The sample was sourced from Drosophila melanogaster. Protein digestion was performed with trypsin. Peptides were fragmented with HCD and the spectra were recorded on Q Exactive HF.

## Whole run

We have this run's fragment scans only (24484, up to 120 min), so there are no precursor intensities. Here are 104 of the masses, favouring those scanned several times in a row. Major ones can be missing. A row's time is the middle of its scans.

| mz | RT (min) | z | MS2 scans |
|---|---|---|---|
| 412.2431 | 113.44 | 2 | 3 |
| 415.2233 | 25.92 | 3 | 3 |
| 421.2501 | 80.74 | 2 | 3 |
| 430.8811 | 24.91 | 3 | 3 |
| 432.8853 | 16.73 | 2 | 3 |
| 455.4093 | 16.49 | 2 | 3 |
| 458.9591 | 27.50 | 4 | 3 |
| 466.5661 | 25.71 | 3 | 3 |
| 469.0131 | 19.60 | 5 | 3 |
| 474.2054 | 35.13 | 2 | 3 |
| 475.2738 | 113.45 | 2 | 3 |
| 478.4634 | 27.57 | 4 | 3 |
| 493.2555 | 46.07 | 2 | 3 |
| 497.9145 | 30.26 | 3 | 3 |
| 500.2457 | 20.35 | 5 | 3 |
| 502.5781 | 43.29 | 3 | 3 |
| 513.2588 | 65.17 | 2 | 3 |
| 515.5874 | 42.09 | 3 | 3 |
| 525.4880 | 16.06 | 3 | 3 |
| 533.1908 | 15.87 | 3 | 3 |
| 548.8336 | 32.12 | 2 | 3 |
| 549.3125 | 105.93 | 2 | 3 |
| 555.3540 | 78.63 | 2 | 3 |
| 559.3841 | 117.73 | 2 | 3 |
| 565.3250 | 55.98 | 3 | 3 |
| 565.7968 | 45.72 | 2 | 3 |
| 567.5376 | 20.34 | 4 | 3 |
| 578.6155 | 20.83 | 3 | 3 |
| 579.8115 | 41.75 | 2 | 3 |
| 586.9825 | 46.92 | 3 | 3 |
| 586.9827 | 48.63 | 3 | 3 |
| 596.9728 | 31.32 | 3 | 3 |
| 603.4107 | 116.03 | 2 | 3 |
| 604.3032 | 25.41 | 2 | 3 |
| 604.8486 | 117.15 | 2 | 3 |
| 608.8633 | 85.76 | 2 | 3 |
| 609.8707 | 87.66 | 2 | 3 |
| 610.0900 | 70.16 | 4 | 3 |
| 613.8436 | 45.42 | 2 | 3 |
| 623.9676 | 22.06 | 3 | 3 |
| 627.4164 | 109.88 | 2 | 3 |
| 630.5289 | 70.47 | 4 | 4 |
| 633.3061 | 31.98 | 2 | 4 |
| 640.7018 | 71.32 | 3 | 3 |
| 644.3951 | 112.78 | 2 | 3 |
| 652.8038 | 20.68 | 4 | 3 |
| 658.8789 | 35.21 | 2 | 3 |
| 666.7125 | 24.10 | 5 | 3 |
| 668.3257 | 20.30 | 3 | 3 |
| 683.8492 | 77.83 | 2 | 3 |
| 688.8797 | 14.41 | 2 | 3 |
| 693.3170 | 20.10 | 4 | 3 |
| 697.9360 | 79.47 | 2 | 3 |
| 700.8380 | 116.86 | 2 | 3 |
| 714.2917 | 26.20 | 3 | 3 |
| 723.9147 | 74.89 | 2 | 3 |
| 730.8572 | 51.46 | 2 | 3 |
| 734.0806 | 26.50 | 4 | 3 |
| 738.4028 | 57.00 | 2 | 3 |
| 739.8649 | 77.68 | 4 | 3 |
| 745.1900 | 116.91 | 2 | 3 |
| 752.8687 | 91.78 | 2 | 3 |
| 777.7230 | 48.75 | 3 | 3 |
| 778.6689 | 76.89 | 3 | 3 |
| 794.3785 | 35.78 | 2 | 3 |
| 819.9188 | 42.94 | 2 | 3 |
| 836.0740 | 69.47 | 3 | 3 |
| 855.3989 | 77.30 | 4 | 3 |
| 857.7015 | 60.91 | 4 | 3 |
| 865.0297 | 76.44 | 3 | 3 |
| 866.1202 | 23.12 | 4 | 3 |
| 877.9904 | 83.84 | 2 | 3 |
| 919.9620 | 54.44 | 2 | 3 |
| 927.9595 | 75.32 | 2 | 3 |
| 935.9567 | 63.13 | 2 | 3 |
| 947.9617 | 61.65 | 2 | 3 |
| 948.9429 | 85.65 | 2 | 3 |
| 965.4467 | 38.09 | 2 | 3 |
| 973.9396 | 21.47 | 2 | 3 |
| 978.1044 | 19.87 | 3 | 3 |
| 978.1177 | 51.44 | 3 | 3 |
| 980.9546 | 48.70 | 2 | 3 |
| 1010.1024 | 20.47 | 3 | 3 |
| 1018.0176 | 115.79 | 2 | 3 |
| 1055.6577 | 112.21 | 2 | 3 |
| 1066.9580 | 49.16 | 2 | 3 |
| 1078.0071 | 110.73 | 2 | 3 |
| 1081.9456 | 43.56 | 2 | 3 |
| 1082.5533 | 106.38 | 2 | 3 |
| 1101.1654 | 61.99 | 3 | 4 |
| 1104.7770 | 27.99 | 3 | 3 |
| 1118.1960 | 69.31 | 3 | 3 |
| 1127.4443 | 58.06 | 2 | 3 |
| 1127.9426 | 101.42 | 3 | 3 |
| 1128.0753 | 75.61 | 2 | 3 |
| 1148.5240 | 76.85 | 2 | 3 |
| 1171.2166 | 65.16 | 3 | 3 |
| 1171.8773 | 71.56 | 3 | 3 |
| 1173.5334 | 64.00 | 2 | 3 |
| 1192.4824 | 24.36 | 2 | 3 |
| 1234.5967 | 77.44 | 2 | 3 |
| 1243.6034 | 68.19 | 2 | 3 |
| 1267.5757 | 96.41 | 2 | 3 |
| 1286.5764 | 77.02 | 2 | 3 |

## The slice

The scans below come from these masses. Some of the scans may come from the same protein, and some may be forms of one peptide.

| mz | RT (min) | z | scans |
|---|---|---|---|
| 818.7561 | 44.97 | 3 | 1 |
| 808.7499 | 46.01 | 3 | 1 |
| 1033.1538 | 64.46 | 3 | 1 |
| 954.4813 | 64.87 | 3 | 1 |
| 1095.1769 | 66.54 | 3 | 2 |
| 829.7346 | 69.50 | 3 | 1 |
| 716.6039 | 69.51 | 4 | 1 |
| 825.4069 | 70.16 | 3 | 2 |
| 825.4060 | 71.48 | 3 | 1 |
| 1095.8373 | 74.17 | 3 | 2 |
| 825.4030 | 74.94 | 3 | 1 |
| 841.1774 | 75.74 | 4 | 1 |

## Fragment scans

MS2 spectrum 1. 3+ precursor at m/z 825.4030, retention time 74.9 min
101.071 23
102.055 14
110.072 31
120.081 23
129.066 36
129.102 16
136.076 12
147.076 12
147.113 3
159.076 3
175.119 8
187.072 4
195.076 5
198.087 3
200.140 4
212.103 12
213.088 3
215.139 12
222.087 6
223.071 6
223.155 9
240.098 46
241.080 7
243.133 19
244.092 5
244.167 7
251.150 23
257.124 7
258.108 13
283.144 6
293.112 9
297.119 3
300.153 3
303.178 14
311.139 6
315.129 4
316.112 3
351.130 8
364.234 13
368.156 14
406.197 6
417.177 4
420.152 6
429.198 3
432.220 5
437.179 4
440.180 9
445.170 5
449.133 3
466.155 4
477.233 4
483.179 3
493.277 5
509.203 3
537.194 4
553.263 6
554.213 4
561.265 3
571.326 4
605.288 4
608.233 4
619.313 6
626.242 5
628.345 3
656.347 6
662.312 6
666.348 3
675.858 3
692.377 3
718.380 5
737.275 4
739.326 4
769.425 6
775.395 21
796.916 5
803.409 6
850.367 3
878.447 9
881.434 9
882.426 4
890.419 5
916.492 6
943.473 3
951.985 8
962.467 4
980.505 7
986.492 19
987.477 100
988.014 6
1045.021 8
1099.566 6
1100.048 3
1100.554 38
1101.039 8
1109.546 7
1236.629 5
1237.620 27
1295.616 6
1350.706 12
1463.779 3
Identified fragments: y1 +R 175.119, y2 +Q 303.178, y3 +E 432.220, y4 +E 561.265, y5 +T 662.312, y6 +L 775.395, y7 +N(+0.98) 890.419, y8 +P 987.477, y9 +L 1100.554, y10 +H 1237.620, y10 2+ 619.313, y11 +L 1350.706, y11 2+ 675.858, y12 +I 1463.779, y13 2+ +E 796.916, y14 2+ +Y 878.447, y15 2+ +F 951.985, y17 2+ +N(+0.98)A 1045.021, b2 +EQ 258.108, y15-NH3 2+ 943.473, y18-H2O 2+ 1100.048, b2-H2O 240.098, b2-NH3 241.080, b3-H2O 368.156, b4-H2O 483.179, a1 102.055, internal-N(+0.98)A-CO 159.076, internal-N(+0.98)A 187.072, internal-PN(+0.98) 213.088, internal-LT 215.139, internal-LH-CO 223.155, internal-EI 243.133, internal-QN(+0.98) 244.092, internal-LH 251.150, internal-QQ 257.124, internal-FY-CO 283.144, internal-YE 293.112, internal-FY 311.139, internal-QN(+0.98)A 315.129, internal-ILH 364.234, internal-YEI 406.197, internal-FYE 440.180, internal-EILH 493.277, internal-FYEI 553.263, imm Q 101.071, imm H 110.072, imm F 120.081, imm Y 136.076
Ranked matches:
#1 EQQN(+0.98)AFYEILHLPN(+0.98)LTEEQR: 98%
Source protein: Immunoglobulin G-binding protein A (spa, P38507, Staphylococcus aureus), a common contaminant

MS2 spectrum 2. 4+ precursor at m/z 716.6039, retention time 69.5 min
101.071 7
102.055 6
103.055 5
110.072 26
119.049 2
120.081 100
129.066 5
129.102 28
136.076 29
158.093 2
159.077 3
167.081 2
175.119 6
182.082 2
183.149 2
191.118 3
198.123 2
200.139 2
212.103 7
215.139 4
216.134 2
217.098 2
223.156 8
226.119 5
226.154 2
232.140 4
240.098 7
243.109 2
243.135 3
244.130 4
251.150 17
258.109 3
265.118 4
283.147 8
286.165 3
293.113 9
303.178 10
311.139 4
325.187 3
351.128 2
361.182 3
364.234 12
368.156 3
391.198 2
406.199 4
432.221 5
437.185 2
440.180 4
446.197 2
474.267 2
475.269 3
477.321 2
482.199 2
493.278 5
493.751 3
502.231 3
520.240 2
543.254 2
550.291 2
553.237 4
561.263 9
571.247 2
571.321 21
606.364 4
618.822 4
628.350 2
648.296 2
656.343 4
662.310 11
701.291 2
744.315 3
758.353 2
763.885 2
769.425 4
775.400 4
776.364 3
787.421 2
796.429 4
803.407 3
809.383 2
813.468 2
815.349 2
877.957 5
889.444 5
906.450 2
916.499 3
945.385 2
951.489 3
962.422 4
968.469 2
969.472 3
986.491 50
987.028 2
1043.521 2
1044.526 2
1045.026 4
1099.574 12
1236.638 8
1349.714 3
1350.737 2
Compared with scan 1, the neutral mass is about 389.20 Da heavier. Shared peaks include scan 1's y1, y2, y3, y4, y5 and y6.
Identified fragments: y1 +R 175.119, y2 +Q 303.178, y3 +E 432.221, y4 +E 561.263, y5 +T 662.310, y6 +L 775.400, y7 +N 889.444, y8 +P 986.491, y8 2+ 493.751, y9 +L 1099.574, y9 2+ 550.291, y10 +H 1236.638, y10 2+ 618.822, y11 +L 1349.714, y13 2+ +EI 796.429, y14 2+ +Y 877.957, y15 2+ +F 951.489, y17 2+ +N(+0.98)A 1044.526, b3 +FN(+0.98)K 391.198, b4 +E 520.240, b5 +Q 648.296, b6 +Q 776.364, b7 2+ +N(+0.98) 446.197, b8 +A 962.422, y1-NH3 158.093, y4-H2O 543.254, y8-NH3 969.472, y13-H2O 2+ 787.421, b4-H2O 502.231, b6-H2O 758.353, b8-NH3 945.385, internal-PN 212.103, internal-LT 215.139, internal-N(+0.98)K-CO 216.134, internal-LH-CO 223.156, internal-EQ-H2O 240.098, internal-EI 243.135, internal-N(+0.98)K 244.130, internal-LH 251.150, internal-EQ 258.109, internal-YE-CO 265.118, internal-FY-CO 283.147, internal-YE 293.113, internal-FY 311.139, internal-LPN 325.187, internal-ILH 364.234, internal-YEI 406.199, internal-FYE 440.180, internal-ILHL 477.321, internal-EILH 493.278, imm Q 101.071, imm E 102.055, imm H 110.072, imm F 120.081, imm Y 136.076, y17 2+ 13C 1045.026
Ranked matches:
#1 FN(+0.98)KEQQN(+0.98)AFYEILHLPNLTEEQR: 95%
Source protein: Immunoglobulin G-binding protein A (spa, P38507, Staphylococcus aureus), a common contaminant

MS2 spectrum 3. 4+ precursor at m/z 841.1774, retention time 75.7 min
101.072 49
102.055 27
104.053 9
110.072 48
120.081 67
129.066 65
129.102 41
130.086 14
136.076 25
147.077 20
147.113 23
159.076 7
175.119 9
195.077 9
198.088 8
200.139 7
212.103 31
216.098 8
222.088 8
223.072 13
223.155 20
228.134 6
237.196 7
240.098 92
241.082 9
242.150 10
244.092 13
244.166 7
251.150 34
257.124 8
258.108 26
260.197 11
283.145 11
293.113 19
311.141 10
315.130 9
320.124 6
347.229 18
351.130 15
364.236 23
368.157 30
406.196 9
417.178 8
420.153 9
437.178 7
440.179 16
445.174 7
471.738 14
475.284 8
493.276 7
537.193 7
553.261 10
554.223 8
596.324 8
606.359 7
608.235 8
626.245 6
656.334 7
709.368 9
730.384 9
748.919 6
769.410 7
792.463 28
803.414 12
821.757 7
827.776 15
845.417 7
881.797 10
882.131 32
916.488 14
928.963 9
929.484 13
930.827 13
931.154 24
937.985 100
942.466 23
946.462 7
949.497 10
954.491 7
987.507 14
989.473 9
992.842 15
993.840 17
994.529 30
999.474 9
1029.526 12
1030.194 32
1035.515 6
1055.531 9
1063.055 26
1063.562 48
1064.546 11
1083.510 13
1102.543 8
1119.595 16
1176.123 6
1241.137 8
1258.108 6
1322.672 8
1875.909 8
Relative to scan 1, this peptide measures about 887.49 Da heavier. The peaks in common include that scan's b2. Moved by the same mass, divided by the ion's charge: scan 1's y10 2+ to 1063.055 (y18 2+ here), y11 2+ to 1119.595 (y19 2+ here).
Identified fragments: y1 +K 147.113, y2 +L 260.197, y3 +S 347.229, y4 +Q 475.284, y7 +GFI 792.463, y10 2+ +QRN(+0.98) 596.324, y16 2+ 937.985, y17 2+ +L 994.529, y18 2+ +H 1063.055, y19 2+ +L 1119.595, y20 2+ +I 1176.123, y22 3+ +YE 881.797, y23 3+ +F 930.827, y24 3+ +A 954.491, y25 3+ +N(+0.98) 992.842, y26 3+ +Q 1035.515, b2 +EQ 258.108, y1-H2O 129.102, y1-NH3 130.086, y16-NH3 2+ 929.484, b2-H2O 240.098, b2-NH3 241.082, b3-H2O 368.157, b5-H2O 554.223, a1 102.055, internal-QS-H2O 198.088, internal-NL-CO 200.139, internal-PN 212.103, internal-QS 216.098, internal-LH-CO 223.155, internal-NL 228.134, internal-IQ 242.150, internal-QN(+0.98) 244.092, internal-LH 251.150, internal-QQ 257.124, internal-FY-CO 283.145, internal-YE 293.113, internal-FY 311.141, internal-QN(+0.98)A 315.130, internal-N(+0.98)GF 320.124, internal-ILH 364.236, internal-YEI 406.196, internal-FYE 440.179, internal-EILH 493.276, imm Q 101.072, imm H 110.072, imm F 120.081, imm Y 136.076, y23 3+ 13C 931.154, y18 2+ 13C 1063.562
Ranked matches:
#1 EQQN(+0.98)AFYEILHLPNLTEEQRN(+0.98)GFIQSLK: 60%
#2 EQQNAFYEILHLPNLTEEQRN(+0.98)GFIQSLK with an M+1 precursor: 30%
Source protein: Immunoglobulin G-binding protein A (spa, P38507, Staphylococcus aureus), a common contaminant

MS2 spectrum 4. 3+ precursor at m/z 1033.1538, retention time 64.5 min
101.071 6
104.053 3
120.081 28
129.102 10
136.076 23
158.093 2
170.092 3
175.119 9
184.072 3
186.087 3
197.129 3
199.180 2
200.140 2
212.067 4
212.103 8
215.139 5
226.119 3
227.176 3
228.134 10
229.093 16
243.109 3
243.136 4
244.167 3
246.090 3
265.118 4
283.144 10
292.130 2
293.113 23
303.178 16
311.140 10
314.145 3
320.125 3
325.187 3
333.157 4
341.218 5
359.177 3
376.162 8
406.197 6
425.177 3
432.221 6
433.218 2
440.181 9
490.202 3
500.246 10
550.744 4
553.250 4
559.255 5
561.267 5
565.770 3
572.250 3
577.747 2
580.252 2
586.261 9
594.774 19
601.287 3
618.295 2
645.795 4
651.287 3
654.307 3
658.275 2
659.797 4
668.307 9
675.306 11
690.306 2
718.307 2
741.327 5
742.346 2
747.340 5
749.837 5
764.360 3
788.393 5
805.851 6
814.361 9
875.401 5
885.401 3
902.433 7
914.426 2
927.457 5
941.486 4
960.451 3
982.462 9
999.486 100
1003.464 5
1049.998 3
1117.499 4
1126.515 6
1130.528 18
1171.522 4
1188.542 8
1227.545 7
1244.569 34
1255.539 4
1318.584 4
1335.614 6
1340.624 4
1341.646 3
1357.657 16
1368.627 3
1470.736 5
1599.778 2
Identified fragments: y1 +R 175.119, y2 +Q 303.178, y3 +E 432.221, y4 +E 561.267, y5 +N 675.306, y6 +L 788.393, y7 +N 902.433, y8 +P 999.486, y8 2+ 500.246, y9 +M 1130.528, y9 2+ 565.770, y10 +N 1244.569, y11 +L 1357.657, y12 +I 1470.736, y13 +E 1599.778, b2 +NN 229.093, b3 +F 376.162, b4 +N 490.202, b5 +K 618.295, b6 +E 747.340, b7 +Q 875.401, b8 +Q 1003.464, b9 +N 1117.499, b9 2+ 559.255, b10 +A 1188.542, b10 2+ 594.774, b11 +F 1335.614, b11 2+ 668.307, b12 2+ +Y 749.837, b13 2+ +E 814.361, y1-NH3 158.093, y5-NH3 658.275, y7-NH3 885.401, y8-NH3 982.462, y10-NH3 1227.545, y11-NH3 1340.624, b2-NH3 212.067, b9-NH3 2+ 550.744, b10-NH3 1171.522, b10-NH3 2+ 586.261, b11-NH3 1318.584, b11-NH3 2+ 659.797, b12-NH3 2+ 741.327, b13-NH3 2+ 805.851, internal-NA 186.087, internal-IL-CO 199.180, internal-LN-CO 200.140, internal-PN 212.103, internal-EI-CO 215.139, internal-IL 227.176, internal-LN 228.134, internal-QN 243.109, internal-EI 243.136, internal-NM 246.090, internal-YE-CO 265.118, internal-FY-CO 283.144, internal-YE 293.113, internal-FY 311.140, internal-QNA 314.145, internal-PNL 325.187, internal-NAF 333.157, internal-ILN 341.218, internal-LNM 359.177, internal-YEI 406.197, internal-FYE 440.181, imm Q 101.071, imm M 104.053, imm F 120.081, imm Y 136.076
Ranked matches:
#1 NNFNKEQQNAFYEILNMPNLNEEQR: 99%
Source protein: Immunoglobulin G-binding protein A (spa, P38507, Staphylococcus aureus), a common contaminant

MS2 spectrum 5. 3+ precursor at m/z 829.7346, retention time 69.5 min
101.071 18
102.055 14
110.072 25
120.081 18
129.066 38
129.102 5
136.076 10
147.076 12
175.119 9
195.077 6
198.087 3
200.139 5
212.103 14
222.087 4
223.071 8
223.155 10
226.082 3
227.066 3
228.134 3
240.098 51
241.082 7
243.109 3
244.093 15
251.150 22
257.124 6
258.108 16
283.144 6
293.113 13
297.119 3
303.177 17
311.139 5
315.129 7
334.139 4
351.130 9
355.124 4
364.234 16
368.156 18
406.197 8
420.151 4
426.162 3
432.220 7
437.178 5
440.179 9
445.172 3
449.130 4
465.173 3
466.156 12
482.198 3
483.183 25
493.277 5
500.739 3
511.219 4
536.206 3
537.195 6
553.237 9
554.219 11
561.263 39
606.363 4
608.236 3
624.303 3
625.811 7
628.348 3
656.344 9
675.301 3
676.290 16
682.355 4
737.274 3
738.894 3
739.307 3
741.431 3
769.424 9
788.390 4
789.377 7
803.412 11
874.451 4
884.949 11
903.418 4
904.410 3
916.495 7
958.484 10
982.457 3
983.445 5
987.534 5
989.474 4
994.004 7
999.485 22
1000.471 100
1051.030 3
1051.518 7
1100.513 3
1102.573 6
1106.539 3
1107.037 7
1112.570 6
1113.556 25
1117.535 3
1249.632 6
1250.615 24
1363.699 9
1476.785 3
Identified fragments: y1 +R 175.119, y2 +Q 303.177, y3 +E 432.220, y4 +E 561.263, y5 +N(+0.98) 676.290, y6 +L 789.377, y7 +N 903.418, y8 +P 1000.471, y8 2+ 500.739, y9 +L 1113.556, y10 +H 1250.615, y10 2+ 625.811, y11 +L 1363.699, y11 2+ 682.355, y12 +I 1476.785, y12 2+ 738.894, y13 2+ +E 803.412, y14 2+ +Y 884.949, y15 2+ +F 958.484, y16 2+ +A 994.004, y17 2+ +N 1051.030, b2 +EQ 258.108, y8-H2O 982.457, y8-NH3 983.445, y18-NH3 2+ 1106.539, b2-H2O 240.098, b2-NH3 241.082, b3-H2O 368.156, b4-H2O 482.198, b4-NH3 483.183, b5-H2O 553.237, b5-NH3 554.219, a1 102.055, internal-NL-CO 200.139, internal-PN 212.103, internal-LH-CO 223.155, internal-NL 228.134, internal-QN 243.109, internal-LH 251.150, internal-QQ 257.124, internal-FY-CO 283.144, internal-YE 293.113, internal-FY 311.139, internal-ILH 364.234, internal-YEI 406.197, internal-FYE 440.179, internal-EILH 493.277, internal-AFYE 511.219, imm Q 101.071, imm H 110.072, imm F 120.081, imm Y 136.076, y18-NH3 2+ 13C 1107.037
Ranked matches:
#1 EQQNAFYEILHLPNLN(+0.98)EEQR with an M+1 precursor: 55%
#2 EQQN(+0.98)AFYEILHLPNLN(+0.98)EEQR: 35%
The extra dalton could be deamidation or an isotope peak.
Source protein: Immunoglobulin G-binding protein A (spa, P38507, Staphylococcus aureus), a common contaminant

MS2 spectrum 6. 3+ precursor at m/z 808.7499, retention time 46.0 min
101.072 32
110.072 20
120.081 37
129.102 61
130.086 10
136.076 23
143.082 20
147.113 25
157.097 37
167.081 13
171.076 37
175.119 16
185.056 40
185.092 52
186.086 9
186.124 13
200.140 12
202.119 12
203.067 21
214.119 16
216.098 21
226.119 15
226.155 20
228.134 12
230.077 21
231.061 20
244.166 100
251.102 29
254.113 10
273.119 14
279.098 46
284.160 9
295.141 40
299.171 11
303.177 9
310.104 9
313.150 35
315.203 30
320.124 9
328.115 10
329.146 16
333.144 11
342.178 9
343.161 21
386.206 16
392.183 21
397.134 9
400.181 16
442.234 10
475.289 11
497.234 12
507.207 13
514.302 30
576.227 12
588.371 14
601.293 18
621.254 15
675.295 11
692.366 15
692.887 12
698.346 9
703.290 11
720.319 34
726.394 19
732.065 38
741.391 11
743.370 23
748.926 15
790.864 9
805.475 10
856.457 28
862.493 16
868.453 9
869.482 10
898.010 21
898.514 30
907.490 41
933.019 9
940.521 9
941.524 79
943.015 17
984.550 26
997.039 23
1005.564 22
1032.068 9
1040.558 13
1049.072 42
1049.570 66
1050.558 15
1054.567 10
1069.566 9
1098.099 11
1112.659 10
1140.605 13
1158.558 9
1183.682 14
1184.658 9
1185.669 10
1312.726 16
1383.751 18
Identified fragments: y1 +K 147.113, y2 +P 244.166, y3 +A 315.203, y5 +AQ 514.302, y7 +ND 743.370, y8 +L 856.457, y9 +K 984.550, y10 +K 1112.659, y11 +A 1183.682, y12 +E 1312.726, y13 +A 1383.751, y14 2+ +L 748.926, y15 2+ +L 805.475, y16 2+ +N 862.493, y17 2+ +A 898.010, y18 2+ +S 941.524, y19 2+ +Q 1005.564, y20 2+ +S 1049.072, y21 3+ +P 732.065, b2 +DD 231.061, b3 +P 328.115, y1-H2O 129.102, y1-NH3 130.086, y2-H2O 226.155, y18-NH3 2+ 933.019, y19-NH3 2+ 997.039, y20-NH3 2+ 1040.558, b3-H2O 310.104, b4-H2O 397.134, a2 203.067, internal-SAN 273.119, internal-PSQ-H2O 295.141, internal-ANL 299.171, internal-PSQ 313.150, internal-LND 343.161, internal-SANL 386.206, internal-PSQS 400.181, imm Q 101.072, y17 2+ 13C 898.514, y20 2+ 13C 1049.570
Ranked matches:
#1 DDPSQSANLLAEAKKLNDAQAPK: 99%
Source protein: Immunoglobulin G-binding protein A (spa, P38507, Staphylococcus aureus), a common contaminant

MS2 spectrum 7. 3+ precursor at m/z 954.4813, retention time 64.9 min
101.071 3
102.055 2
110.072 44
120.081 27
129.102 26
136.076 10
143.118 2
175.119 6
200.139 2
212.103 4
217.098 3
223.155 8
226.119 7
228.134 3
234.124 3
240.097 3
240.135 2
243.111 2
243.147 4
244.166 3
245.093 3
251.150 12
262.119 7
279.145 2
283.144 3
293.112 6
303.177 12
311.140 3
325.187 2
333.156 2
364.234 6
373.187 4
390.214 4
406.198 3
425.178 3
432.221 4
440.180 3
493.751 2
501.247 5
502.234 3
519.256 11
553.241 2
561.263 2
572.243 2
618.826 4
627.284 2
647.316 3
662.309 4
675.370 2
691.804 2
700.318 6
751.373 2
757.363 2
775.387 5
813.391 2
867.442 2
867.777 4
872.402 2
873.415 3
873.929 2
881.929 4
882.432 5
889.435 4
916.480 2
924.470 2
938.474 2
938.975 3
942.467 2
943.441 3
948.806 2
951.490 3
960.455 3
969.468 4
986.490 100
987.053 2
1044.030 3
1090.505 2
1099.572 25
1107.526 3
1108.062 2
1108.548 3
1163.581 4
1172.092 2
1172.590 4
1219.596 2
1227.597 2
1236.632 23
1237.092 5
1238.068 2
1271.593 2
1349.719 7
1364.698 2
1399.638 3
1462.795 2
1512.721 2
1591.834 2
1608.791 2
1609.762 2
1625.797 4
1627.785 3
Against scan 2, this peptide measures about 1.96 Da lighter. Recurring here: scan 2's y7, y8, y8 2+, y9, y10, y10 2+, y11 and y15 2+. Shifted by that mass: that scan's b8 to 960.455.
Identified fragments: y1 +R 175.119, y2 +Q 303.177, y3 +E 432.221, y4 +E 561.263, y5 +T 662.309, y7 +NL 889.435, y8 +P 986.490, y8 2+ 493.751, y9 +L 1099.572, y10 +H 1236.632, y10 2+ 618.826, y11 +L 1349.719, y11 2+ 675.370, y12 +I 1462.795, y13 +E 1591.834, y15 2+ +FY 951.490, y18 2+ +QNA 1108.062, y19 2+ +Q 1172.092, y21 3+ +KE 867.442, b2 +FN 262.119, b3 +K 390.214, b4 +E 519.256, b5 +Q 647.316, b8 +QNA 960.455, b9 +F 1107.526, b11 +YE 1399.638, b11 2+ 700.318, b12 +I 1512.721, b13 +L 1625.797, b14 2+ +H 881.929, b15 2+ +L 938.474, b17 2+ +PN 1044.030, y8-NH3 969.468, y10-NH3 1219.596, y19-NH3 2+ 1163.581, y20-H2O 2+ 1227.597, b2-NH3 245.093, b3-NH3 373.187, b4-H2O 501.247, b4-NH3 502.234, b6-H2O 757.363, b9-NH3 1090.505, b10-NH3 2+ 627.284, b11-NH3 2+ 691.804, b13-NH3 1608.791, b14-NH3 2+ 873.415, a2 234.124, parent-NH3 3+ 948.806, internal-NL-CO 200.139, internal-PN 212.103, internal-LH-CO 223.155, internal-NL 228.134, internal-QN 243.111, internal-NK 243.147, internal-LH 251.150, internal-FY-CO 283.144, internal-YE 293.112, internal-FY 311.140, internal-LPN 325.187, internal-NAF 333.156, internal-ILH 364.234, internal-YEI 406.198, internal-FYE 440.180, imm Q 101.071, imm E 102.055, imm H 110.072, imm F 120.081, imm Y 136.076, y21 3+ 13C 867.777, b14 2+ 13C 882.432, b15 2+ 13C 938.975, y19 2+ 13C 1172.590
Ranked matches:
#1 FNKEQQNAFYEILHLPNLTEEQR: 99%
Source protein: Immunoglobulin G-binding protein A (spa, P38507, Staphylococcus aureus), a common contaminant

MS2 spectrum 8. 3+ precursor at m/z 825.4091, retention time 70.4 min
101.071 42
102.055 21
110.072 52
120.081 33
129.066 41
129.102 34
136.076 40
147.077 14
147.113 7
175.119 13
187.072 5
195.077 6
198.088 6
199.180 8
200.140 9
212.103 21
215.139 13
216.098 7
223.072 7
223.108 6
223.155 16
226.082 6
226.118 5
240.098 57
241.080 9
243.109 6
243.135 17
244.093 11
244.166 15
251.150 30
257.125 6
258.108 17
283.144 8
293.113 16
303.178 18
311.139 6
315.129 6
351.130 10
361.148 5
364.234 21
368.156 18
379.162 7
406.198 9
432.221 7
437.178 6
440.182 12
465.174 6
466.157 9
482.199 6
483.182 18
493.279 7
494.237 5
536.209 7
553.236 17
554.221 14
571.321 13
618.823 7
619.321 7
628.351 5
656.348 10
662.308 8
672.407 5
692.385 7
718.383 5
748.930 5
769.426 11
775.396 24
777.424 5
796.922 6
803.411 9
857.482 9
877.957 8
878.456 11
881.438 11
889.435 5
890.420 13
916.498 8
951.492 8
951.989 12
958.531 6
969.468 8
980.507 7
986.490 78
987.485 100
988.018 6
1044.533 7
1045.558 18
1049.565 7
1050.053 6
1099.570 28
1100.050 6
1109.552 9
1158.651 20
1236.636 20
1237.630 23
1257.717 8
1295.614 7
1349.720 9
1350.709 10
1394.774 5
Identified fragments: y1 +R 175.119, y2 +Q 303.178, y3 +E 432.221, y5 +TE 662.308, y6 +L 775.396, y7 +N(+0.98) 890.420, y8 +P 987.485, y8 2+ 494.237, y10 +HL 1237.630, y10 2+ 619.321, y11 +L 1350.709, y13 2+ +EI 796.922, y14 2+ +Y 878.456, y15 2+ +F 951.989, y17 2+ +NA 1044.533, b2 +EQ 258.108, y8-H2O 969.468, y18-NH3 2+ 1100.050, b2-H2O 240.098, b2-NH3 241.080, b3-H2O 368.156, b4-H2O 482.199, b4-NH3 483.182, b5-H2O 553.236, b5-NH3 554.221, a1 102.055, internal-LT 215.139, internal-LH-CO 223.155, internal-QN 243.109, internal-EI 243.135, internal-LH 251.150, internal-QQ 257.125, internal-FY-CO 283.144, internal-YE 293.113, internal-FY 311.139, internal-ILH 364.234, internal-YEI 406.198, internal-FYE 440.182, internal-EILH 493.279, imm Q 101.071, imm H 110.072, imm F 120.081, imm Y 136.076
Ranked matches:
#1 EQQNAFYEILHLPN(+0.98)LTEEQR with an M+1 precursor: 90%
Source protein: Immunoglobulin G-binding protein A (spa, P38507, Staphylococcus aureus), a common contaminant

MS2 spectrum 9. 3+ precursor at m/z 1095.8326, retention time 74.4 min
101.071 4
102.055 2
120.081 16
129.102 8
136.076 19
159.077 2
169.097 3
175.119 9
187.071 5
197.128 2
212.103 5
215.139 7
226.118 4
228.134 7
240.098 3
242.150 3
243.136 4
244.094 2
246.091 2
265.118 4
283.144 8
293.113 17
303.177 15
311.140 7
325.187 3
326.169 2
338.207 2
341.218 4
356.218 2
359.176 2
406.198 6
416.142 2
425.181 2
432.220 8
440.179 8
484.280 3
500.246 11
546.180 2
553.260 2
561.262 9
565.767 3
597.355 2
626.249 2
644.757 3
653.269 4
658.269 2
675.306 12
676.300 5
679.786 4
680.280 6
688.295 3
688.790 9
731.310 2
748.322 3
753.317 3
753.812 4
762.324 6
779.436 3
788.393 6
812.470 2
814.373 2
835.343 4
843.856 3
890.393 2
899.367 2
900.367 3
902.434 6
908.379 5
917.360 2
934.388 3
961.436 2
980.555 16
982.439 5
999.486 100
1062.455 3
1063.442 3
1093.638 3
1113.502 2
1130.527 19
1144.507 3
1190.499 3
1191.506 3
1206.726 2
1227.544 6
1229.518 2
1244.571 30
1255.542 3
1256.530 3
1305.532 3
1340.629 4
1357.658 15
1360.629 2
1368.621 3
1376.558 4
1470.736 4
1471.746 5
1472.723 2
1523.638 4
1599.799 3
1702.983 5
Identified fragments: y1 +R 175.119, y2 +Q 303.177, y3 +E 432.220, y4 +E 561.262, y5 +N 675.306, y6 +L 788.393, y7 +N 902.434, y8 +P 999.486, y8 2+ 500.246, y9 +M 1130.527, y9 2+ 565.767, y10 +N 1244.571, y11 +L 1357.658, y12 +I 1470.736, b2 +AD 187.071, b4 +N(+0.98)N 416.142, b8 934.388, b9 +Q 1062.455, b10 +Q 1190.499, b11 +N(+0.98) 1305.532, b11 2+ 653.269, b12 2+ +A 688.790, b13 +F 1523.638, b13 2+ 762.324, b14 2+ +Y 843.856, b15 2+ +E 908.379, y9-NH3 1113.502, y10-NH3 1227.544, y11-NH3 1340.629, b5-NH3 546.180, b8-NH3 917.360, b11-NH3 2+ 644.757, b12-H2O 2+ 679.786, b12-NH3 2+ 680.280, b13-H2O 2+ 753.317, b13-NH3 2+ 753.812, b14-NH3 2+ 835.343, b15-H2O 2+ 899.367, a2 159.077, internal-PN 212.103, internal-EI-CO 215.139, internal-LN 228.134, internal-EI 243.136, internal-QN(+0.98) 244.094, internal-NM 246.091, internal-YE-CO 265.118, internal-FY-CO 283.144, internal-YE 293.113, internal-FY 311.140, internal-PNL 325.187, internal-EIL-H2O 338.207, internal-ILN 341.218, internal-EIL 356.218, internal-LNM 359.176, internal-YEI 406.198, internal-FYE 440.179, imm Q 101.071, imm E 102.055, imm F 120.081, imm Y 136.076, b10 13C 1191.506, y12 13C 1471.746
Ranked matches:
#1 ADN(+0.98)NFNKEQQN(+0.98)AFYEILNMPNLNEEQR: 45%
#2 ADNN(+0.98)FNKEQQN(+0.98)AFYEILNMPNLNEEQR: 30%
#3 ADN(+0.98)NFN(+0.98)KEQQNAFYEILNMPNLNEEQR: 5%
The fragments leave the site open.
Source protein: Immunoglobulin G-binding protein A (spa, P38507, Staphylococcus aureus), a common contaminant, if the peptide is right

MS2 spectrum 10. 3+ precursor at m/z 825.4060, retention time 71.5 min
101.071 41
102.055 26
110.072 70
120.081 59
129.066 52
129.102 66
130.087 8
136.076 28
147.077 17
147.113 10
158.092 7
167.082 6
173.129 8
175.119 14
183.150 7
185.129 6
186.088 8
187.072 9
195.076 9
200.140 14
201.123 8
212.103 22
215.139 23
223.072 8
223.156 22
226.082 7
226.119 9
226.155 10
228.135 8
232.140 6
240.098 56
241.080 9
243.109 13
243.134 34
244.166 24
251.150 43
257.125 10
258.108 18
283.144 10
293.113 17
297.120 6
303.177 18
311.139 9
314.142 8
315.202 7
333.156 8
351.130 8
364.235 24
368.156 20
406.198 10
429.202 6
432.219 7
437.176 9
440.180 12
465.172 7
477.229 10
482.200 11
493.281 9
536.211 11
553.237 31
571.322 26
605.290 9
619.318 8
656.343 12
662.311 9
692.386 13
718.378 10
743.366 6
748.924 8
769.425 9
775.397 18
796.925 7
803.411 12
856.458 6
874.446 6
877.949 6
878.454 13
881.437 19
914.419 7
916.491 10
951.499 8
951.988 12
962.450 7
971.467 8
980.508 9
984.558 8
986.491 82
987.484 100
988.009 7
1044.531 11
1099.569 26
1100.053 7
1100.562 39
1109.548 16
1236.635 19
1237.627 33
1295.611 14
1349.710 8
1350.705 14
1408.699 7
Identified fragments: y1 +R 175.119, y2 +Q 303.177, y3 +E 432.219, y5 +TE 662.311, y6 +L 775.397, y8 +PN(+0.98) 987.484, y9 +L 1100.562, y10 +H 1237.627, y10 2+ 619.318, y11 +L 1350.705, y13 2+ +EI 796.925, y14 2+ +Y 878.454, y15 2+ +F 951.988, y17 2+ +NA 1044.531, b2 +EQ 258.108, y1-NH3 158.092, y18-H2O 2+ 1099.569, y18-NH3 2+ 1100.053, b2-H2O 240.098, b2-NH3 241.080, b3-H2O 368.156, b4-H2O 482.200, b5-H2O 553.237, a1 102.055, internal-NAF 333.156, internal-ILH 364.235, internal-YEI 406.198, internal-FYE 440.180, internal-EILH 493.281, imm Q 101.071, imm H 110.072, imm F 120.081, imm Y 136.076
Ranked matches:
#1 EQQNAFYEILHLPN(+0.98)LTEEQR with an M+1 precursor: 90%
Source protein: Immunoglobulin G-binding protein A (spa, P38507, Staphylococcus aureus), a common contaminant

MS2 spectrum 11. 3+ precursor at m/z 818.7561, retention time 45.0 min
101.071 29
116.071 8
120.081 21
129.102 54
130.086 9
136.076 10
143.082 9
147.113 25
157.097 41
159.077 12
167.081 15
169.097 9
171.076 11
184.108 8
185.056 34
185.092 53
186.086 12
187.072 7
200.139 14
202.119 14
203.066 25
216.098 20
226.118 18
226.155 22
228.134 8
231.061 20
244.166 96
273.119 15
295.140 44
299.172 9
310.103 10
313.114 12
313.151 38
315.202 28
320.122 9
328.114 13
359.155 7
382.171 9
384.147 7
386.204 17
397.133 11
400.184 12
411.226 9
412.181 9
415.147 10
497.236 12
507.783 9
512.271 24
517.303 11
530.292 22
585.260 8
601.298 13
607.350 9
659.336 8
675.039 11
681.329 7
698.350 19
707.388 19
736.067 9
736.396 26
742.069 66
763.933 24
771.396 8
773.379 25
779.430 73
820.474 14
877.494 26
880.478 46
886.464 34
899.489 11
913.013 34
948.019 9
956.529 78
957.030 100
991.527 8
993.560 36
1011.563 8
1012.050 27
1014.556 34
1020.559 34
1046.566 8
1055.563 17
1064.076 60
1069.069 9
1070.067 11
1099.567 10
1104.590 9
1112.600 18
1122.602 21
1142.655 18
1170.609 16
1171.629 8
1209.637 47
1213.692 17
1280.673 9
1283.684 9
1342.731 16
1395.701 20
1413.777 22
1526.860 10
Identified fragments: y1 +K 147.113, y2 +P 244.166, y3 +A 315.202, y5 +SQ 530.292, y6 +E 659.336, y7 +N 773.379, y8 +L 886.464, y9 +K 1014.556, y9 2+ 507.783, y10 +K 1142.655, y11 +A 1213.692, y11 2+ 607.350, y12 +E 1342.731, y13 +A 1413.777, y13 2+ 707.388, y14 +L 1526.860, y14 2+ 763.933, y15 2+ +L 820.474, y16 2+ +N 877.494, y17 2+ +A 913.013, y18 2+ +S 956.529, y19 2+ +Q 1020.559, y20 2+ +S 1064.076, y21 2+ +P 1112.600, y21 3+ 742.069, b2 +DD 231.061, b3 +P 328.114, b4 +S 415.147, y1-H2O 129.102, y1-NH3 130.086, y2-H2O 226.155, y18-NH3 2+ 948.019, y19-NH3 2+ 1012.050, y20-NH3 2+ 1055.563, b3-H2O 310.103, b4-H2O 397.133, a2 203.066, internal-SAN 273.119, internal-PSQ-H2O 295.140, internal-ANL 299.172, internal-PSQ 313.151, internal-SANL 386.204, internal-PSQS 400.184, internal-PSQSAN 585.260, imm Q 101.071, y18 2+ 13C 957.030
Ranked matches:
#1 DDPSQSANLLAEAKKLNESQAPK: 99%
Source protein: Immunoglobulin G-binding protein A (spa, P38507, Staphylococcus aureus), a common contaminant

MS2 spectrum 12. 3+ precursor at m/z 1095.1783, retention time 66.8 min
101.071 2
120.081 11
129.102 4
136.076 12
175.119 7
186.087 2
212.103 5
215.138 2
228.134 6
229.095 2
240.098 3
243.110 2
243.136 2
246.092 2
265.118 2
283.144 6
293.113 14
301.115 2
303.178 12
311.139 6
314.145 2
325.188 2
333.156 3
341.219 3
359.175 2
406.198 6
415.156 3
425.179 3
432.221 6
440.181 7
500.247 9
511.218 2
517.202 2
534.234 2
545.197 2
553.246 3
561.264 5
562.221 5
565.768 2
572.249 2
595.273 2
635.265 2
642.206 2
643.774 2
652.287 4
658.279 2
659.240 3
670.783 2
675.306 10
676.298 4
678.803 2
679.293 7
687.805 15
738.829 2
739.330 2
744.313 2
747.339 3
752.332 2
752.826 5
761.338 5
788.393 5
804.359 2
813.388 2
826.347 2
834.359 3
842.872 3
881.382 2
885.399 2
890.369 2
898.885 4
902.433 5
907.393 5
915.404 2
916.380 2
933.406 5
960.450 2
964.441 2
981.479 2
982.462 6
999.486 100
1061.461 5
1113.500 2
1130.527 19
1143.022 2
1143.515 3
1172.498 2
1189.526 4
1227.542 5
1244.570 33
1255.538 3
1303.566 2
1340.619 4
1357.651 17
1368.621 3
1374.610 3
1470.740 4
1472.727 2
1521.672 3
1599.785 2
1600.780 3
Against scan 4, the neutral mass is about 186.07 Da heavier. Recurring here: that scan's y8, y8 2+, y9, y9 2+, y10, y11, y12 and y13. Shifted by that mass: that scan's b2 to 415.156 (b4 here), b3 to 562.221 (b5 here), b5 to 804.359 (b7 here), b6 to 933.406 (b8 here), b7 to 1061.461 (b9 here).
Identified fragments: y1 +R 175.119, y2 +Q 303.178, y3 +E 432.221, y4 +E 561.264, y5 +N 675.306, y6 +L 788.393, y7 +N 902.433, y8 +P 999.486, y8 2+ 500.247, y9 +M 1130.527, y9 2+ 565.768, y10 +N 1244.570, y11 +L 1357.651, y12 +I 1470.740, y13 +E 1599.785, b3 +ADN 301.115, b4 +N 415.156, b5 +F 562.221, b7 +NK 804.359, b8 +E 933.406, b9 +Q 1061.461, b10 +Q 1189.526, b11 +N 1303.566, b11 2+ 652.287, b12 +A 1374.610, b12 2+ 687.805, b13 +F 1521.672, b13 2+ 761.338, b14 2+ +Y 842.872, b15 2+ +E 907.393, b19 2+ 1143.022, y5-NH3 658.279, y7-NH3 885.399, y8-H2O 981.479, y8-NH3 982.462, y9-NH3 1113.500, y10-NH3 1227.542, y11-NH3 1340.619, b5-NH3 545.197, b6-NH3 659.240, b8-H2O 915.404, b8-NH3 916.380, b10-NH3 1172.498, b11-NH3 2+ 643.774, b12-H2O 2+ 678.803, b12-NH3 2+ 679.293, b13-H2O 2+ 752.332, b13-NH3 2+ 752.826, b14-NH3 2+ 834.359, b15-NH3 2+ 898.885, a5 534.234, internal-NA 186.087, internal-PN 212.103, internal-EI-CO 215.138, internal-LN 228.134, internal-NN 229.095, internal-QN 243.110, internal-EI 243.136, internal-NM 246.092, internal-YE-CO 265.118, internal-FY-CO 283.144, internal-YE 293.113, internal-FY 311.139, internal-QNA 314.145, internal-PNL 325.188, internal-NAF 333.156, internal-ILN 341.219, internal-LNM 359.175, internal-YEI 406.198, internal-FYE 440.181, internal-AFYE 511.218, imm Q 101.071, imm F 120.081, imm Y 136.076, b19 2+ 13C 1143.515, y13 13C 1600.780
Ranked matches:
#1 ADNNFNKEQQNAFYEILNMPNLNEEQR: 99%
Source protein: Immunoglobulin G-binding protein A (spa, P38507, Staphylococcus aureus), a common contaminant

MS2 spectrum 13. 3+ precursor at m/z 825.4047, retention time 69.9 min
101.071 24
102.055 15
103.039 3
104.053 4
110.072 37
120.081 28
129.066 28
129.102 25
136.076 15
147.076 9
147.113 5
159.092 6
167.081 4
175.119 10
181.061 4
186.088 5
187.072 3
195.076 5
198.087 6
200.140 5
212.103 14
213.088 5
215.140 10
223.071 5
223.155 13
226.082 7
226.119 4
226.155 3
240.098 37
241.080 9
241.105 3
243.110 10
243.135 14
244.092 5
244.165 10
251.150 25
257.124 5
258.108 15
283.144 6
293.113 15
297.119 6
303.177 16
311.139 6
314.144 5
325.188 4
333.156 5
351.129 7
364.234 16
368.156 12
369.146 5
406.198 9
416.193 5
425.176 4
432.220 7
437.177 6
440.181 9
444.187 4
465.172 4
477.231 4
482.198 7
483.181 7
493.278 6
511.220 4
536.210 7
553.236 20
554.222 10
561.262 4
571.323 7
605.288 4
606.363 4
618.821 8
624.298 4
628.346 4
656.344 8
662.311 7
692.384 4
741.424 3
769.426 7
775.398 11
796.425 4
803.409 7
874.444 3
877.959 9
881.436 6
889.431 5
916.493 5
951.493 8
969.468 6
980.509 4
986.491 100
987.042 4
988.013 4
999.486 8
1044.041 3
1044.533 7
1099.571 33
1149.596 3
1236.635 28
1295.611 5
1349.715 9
Identified fragments: y1 +R 175.119, y2 +Q 303.177, y3 +E 432.220, y4 +E 561.262, y5 +T 662.311, y6 +L 775.398, y7 +N 889.431, y8 +P 986.491, y9 +L 1099.571, y10 +H 1236.635, y10 2+ 618.821, y11 +L 1349.715, y13 2+ +EI 796.425, y14 2+ +Y 877.959, y15 2+ +F 951.493, y17 2+ +N(+0.98)A 1044.533, b2 +EQ 258.108, y8-NH3 969.468, b2-H2O 240.098, b2-NH3 241.080, b3-H2O 368.156, b4-H2O 483.181, b5-H2O 554.222, a1 102.055, internal-N(+0.98)A 187.072, internal-PN 212.103, internal-LT 215.140, internal-LH-CO 223.155, internal-EI 243.135, internal-QN(+0.98) 244.092, internal-LH 251.150, internal-QQ 257.124, internal-FY-CO 283.144, internal-YE 293.113, internal-FY 311.139, internal-LPN 325.188, internal-ILH 364.234, internal-YEI 406.198, internal-FYE 440.181, internal-EILH 493.278, internal-AFYE 511.220, imm Q 101.071, imm H 110.072, imm F 120.081, imm Y 136.076
Ranked matches:
#1 EQQN(+0.98)AFYEILHLPNLTEEQR with an M+1 precursor: 90%
Source protein: Immunoglobulin G-binding protein A (spa, P38507, Staphylococcus aureus), a common contaminant

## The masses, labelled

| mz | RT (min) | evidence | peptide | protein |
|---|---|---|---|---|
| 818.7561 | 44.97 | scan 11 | DDPSQSANLLAEAKKLNESQAPK | spa of Staphylococcus aureus, a contaminant |
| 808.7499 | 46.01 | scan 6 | DDPSQSANLLAEAKKLNDAQAPK | spa of Staphylococcus aureus, a contaminant |
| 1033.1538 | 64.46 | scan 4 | NNFNKEQQNAFYEILNMPNLNEEQR | spa of Staphylococcus aureus, a contaminant |
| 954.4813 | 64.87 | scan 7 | FNKEQQNAFYEILHLPNLTEEQR | spa of Staphylococcus aureus, a contaminant |
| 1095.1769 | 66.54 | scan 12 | ADNNFNKEQQNAFYEILNMPNLNEEQR | spa of Staphylococcus aureus, a contaminant |
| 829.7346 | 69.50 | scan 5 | EQQNAFYEILHLPNLN(+0.98)EEQR with an M+1 precursor (uncertain) | spa of Staphylococcus aureus, a contaminant |
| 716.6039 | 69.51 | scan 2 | FN(+0.98)KEQQN(+0.98)AFYEILHLPNLTEEQR | spa of Staphylococcus aureus, a contaminant |
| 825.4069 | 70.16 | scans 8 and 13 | EQQN(+0.98)AFYEILHLPNLTEEQR with an M+1 precursor | spa of Staphylococcus aureus, a contaminant |
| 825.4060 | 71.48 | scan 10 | EQQNAFYEILHLPN(+0.98)LTEEQR with an M+1 precursor | spa of Staphylococcus aureus, a contaminant |
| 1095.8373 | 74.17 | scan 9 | ADN(+0.98)NFNKEQQN(+0.98)AFYEILNMPNLNEEQR (only a guess) | spa of Staphylococcus aureus, a contaminant, if the peptide is right |
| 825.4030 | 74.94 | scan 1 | EQQN(+0.98)AFYEILHLPN(+0.98)LTEEQR | spa of Staphylococcus aureus, a contaminant |
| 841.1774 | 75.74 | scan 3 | EQQN(+0.98)AFYEILHLPNLTEEQRN(+0.98)GFIQSLK (modification uncertain) | spa of Staphylococcus aureus, a contaminant |

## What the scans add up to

- Scans 1, 2, 3, 4, 5, 6, 7, 8, 10, 11, 12 and 13: 8 peptides of Immunoglobulin G-binding protein A (spa, P38507, Staphylococcus aureus), a common contaminant. These scans cover residues 154-180, 189-211, 219-238, 247-269 and 274-304 of its 508 residues. Scan 9 may belong here too.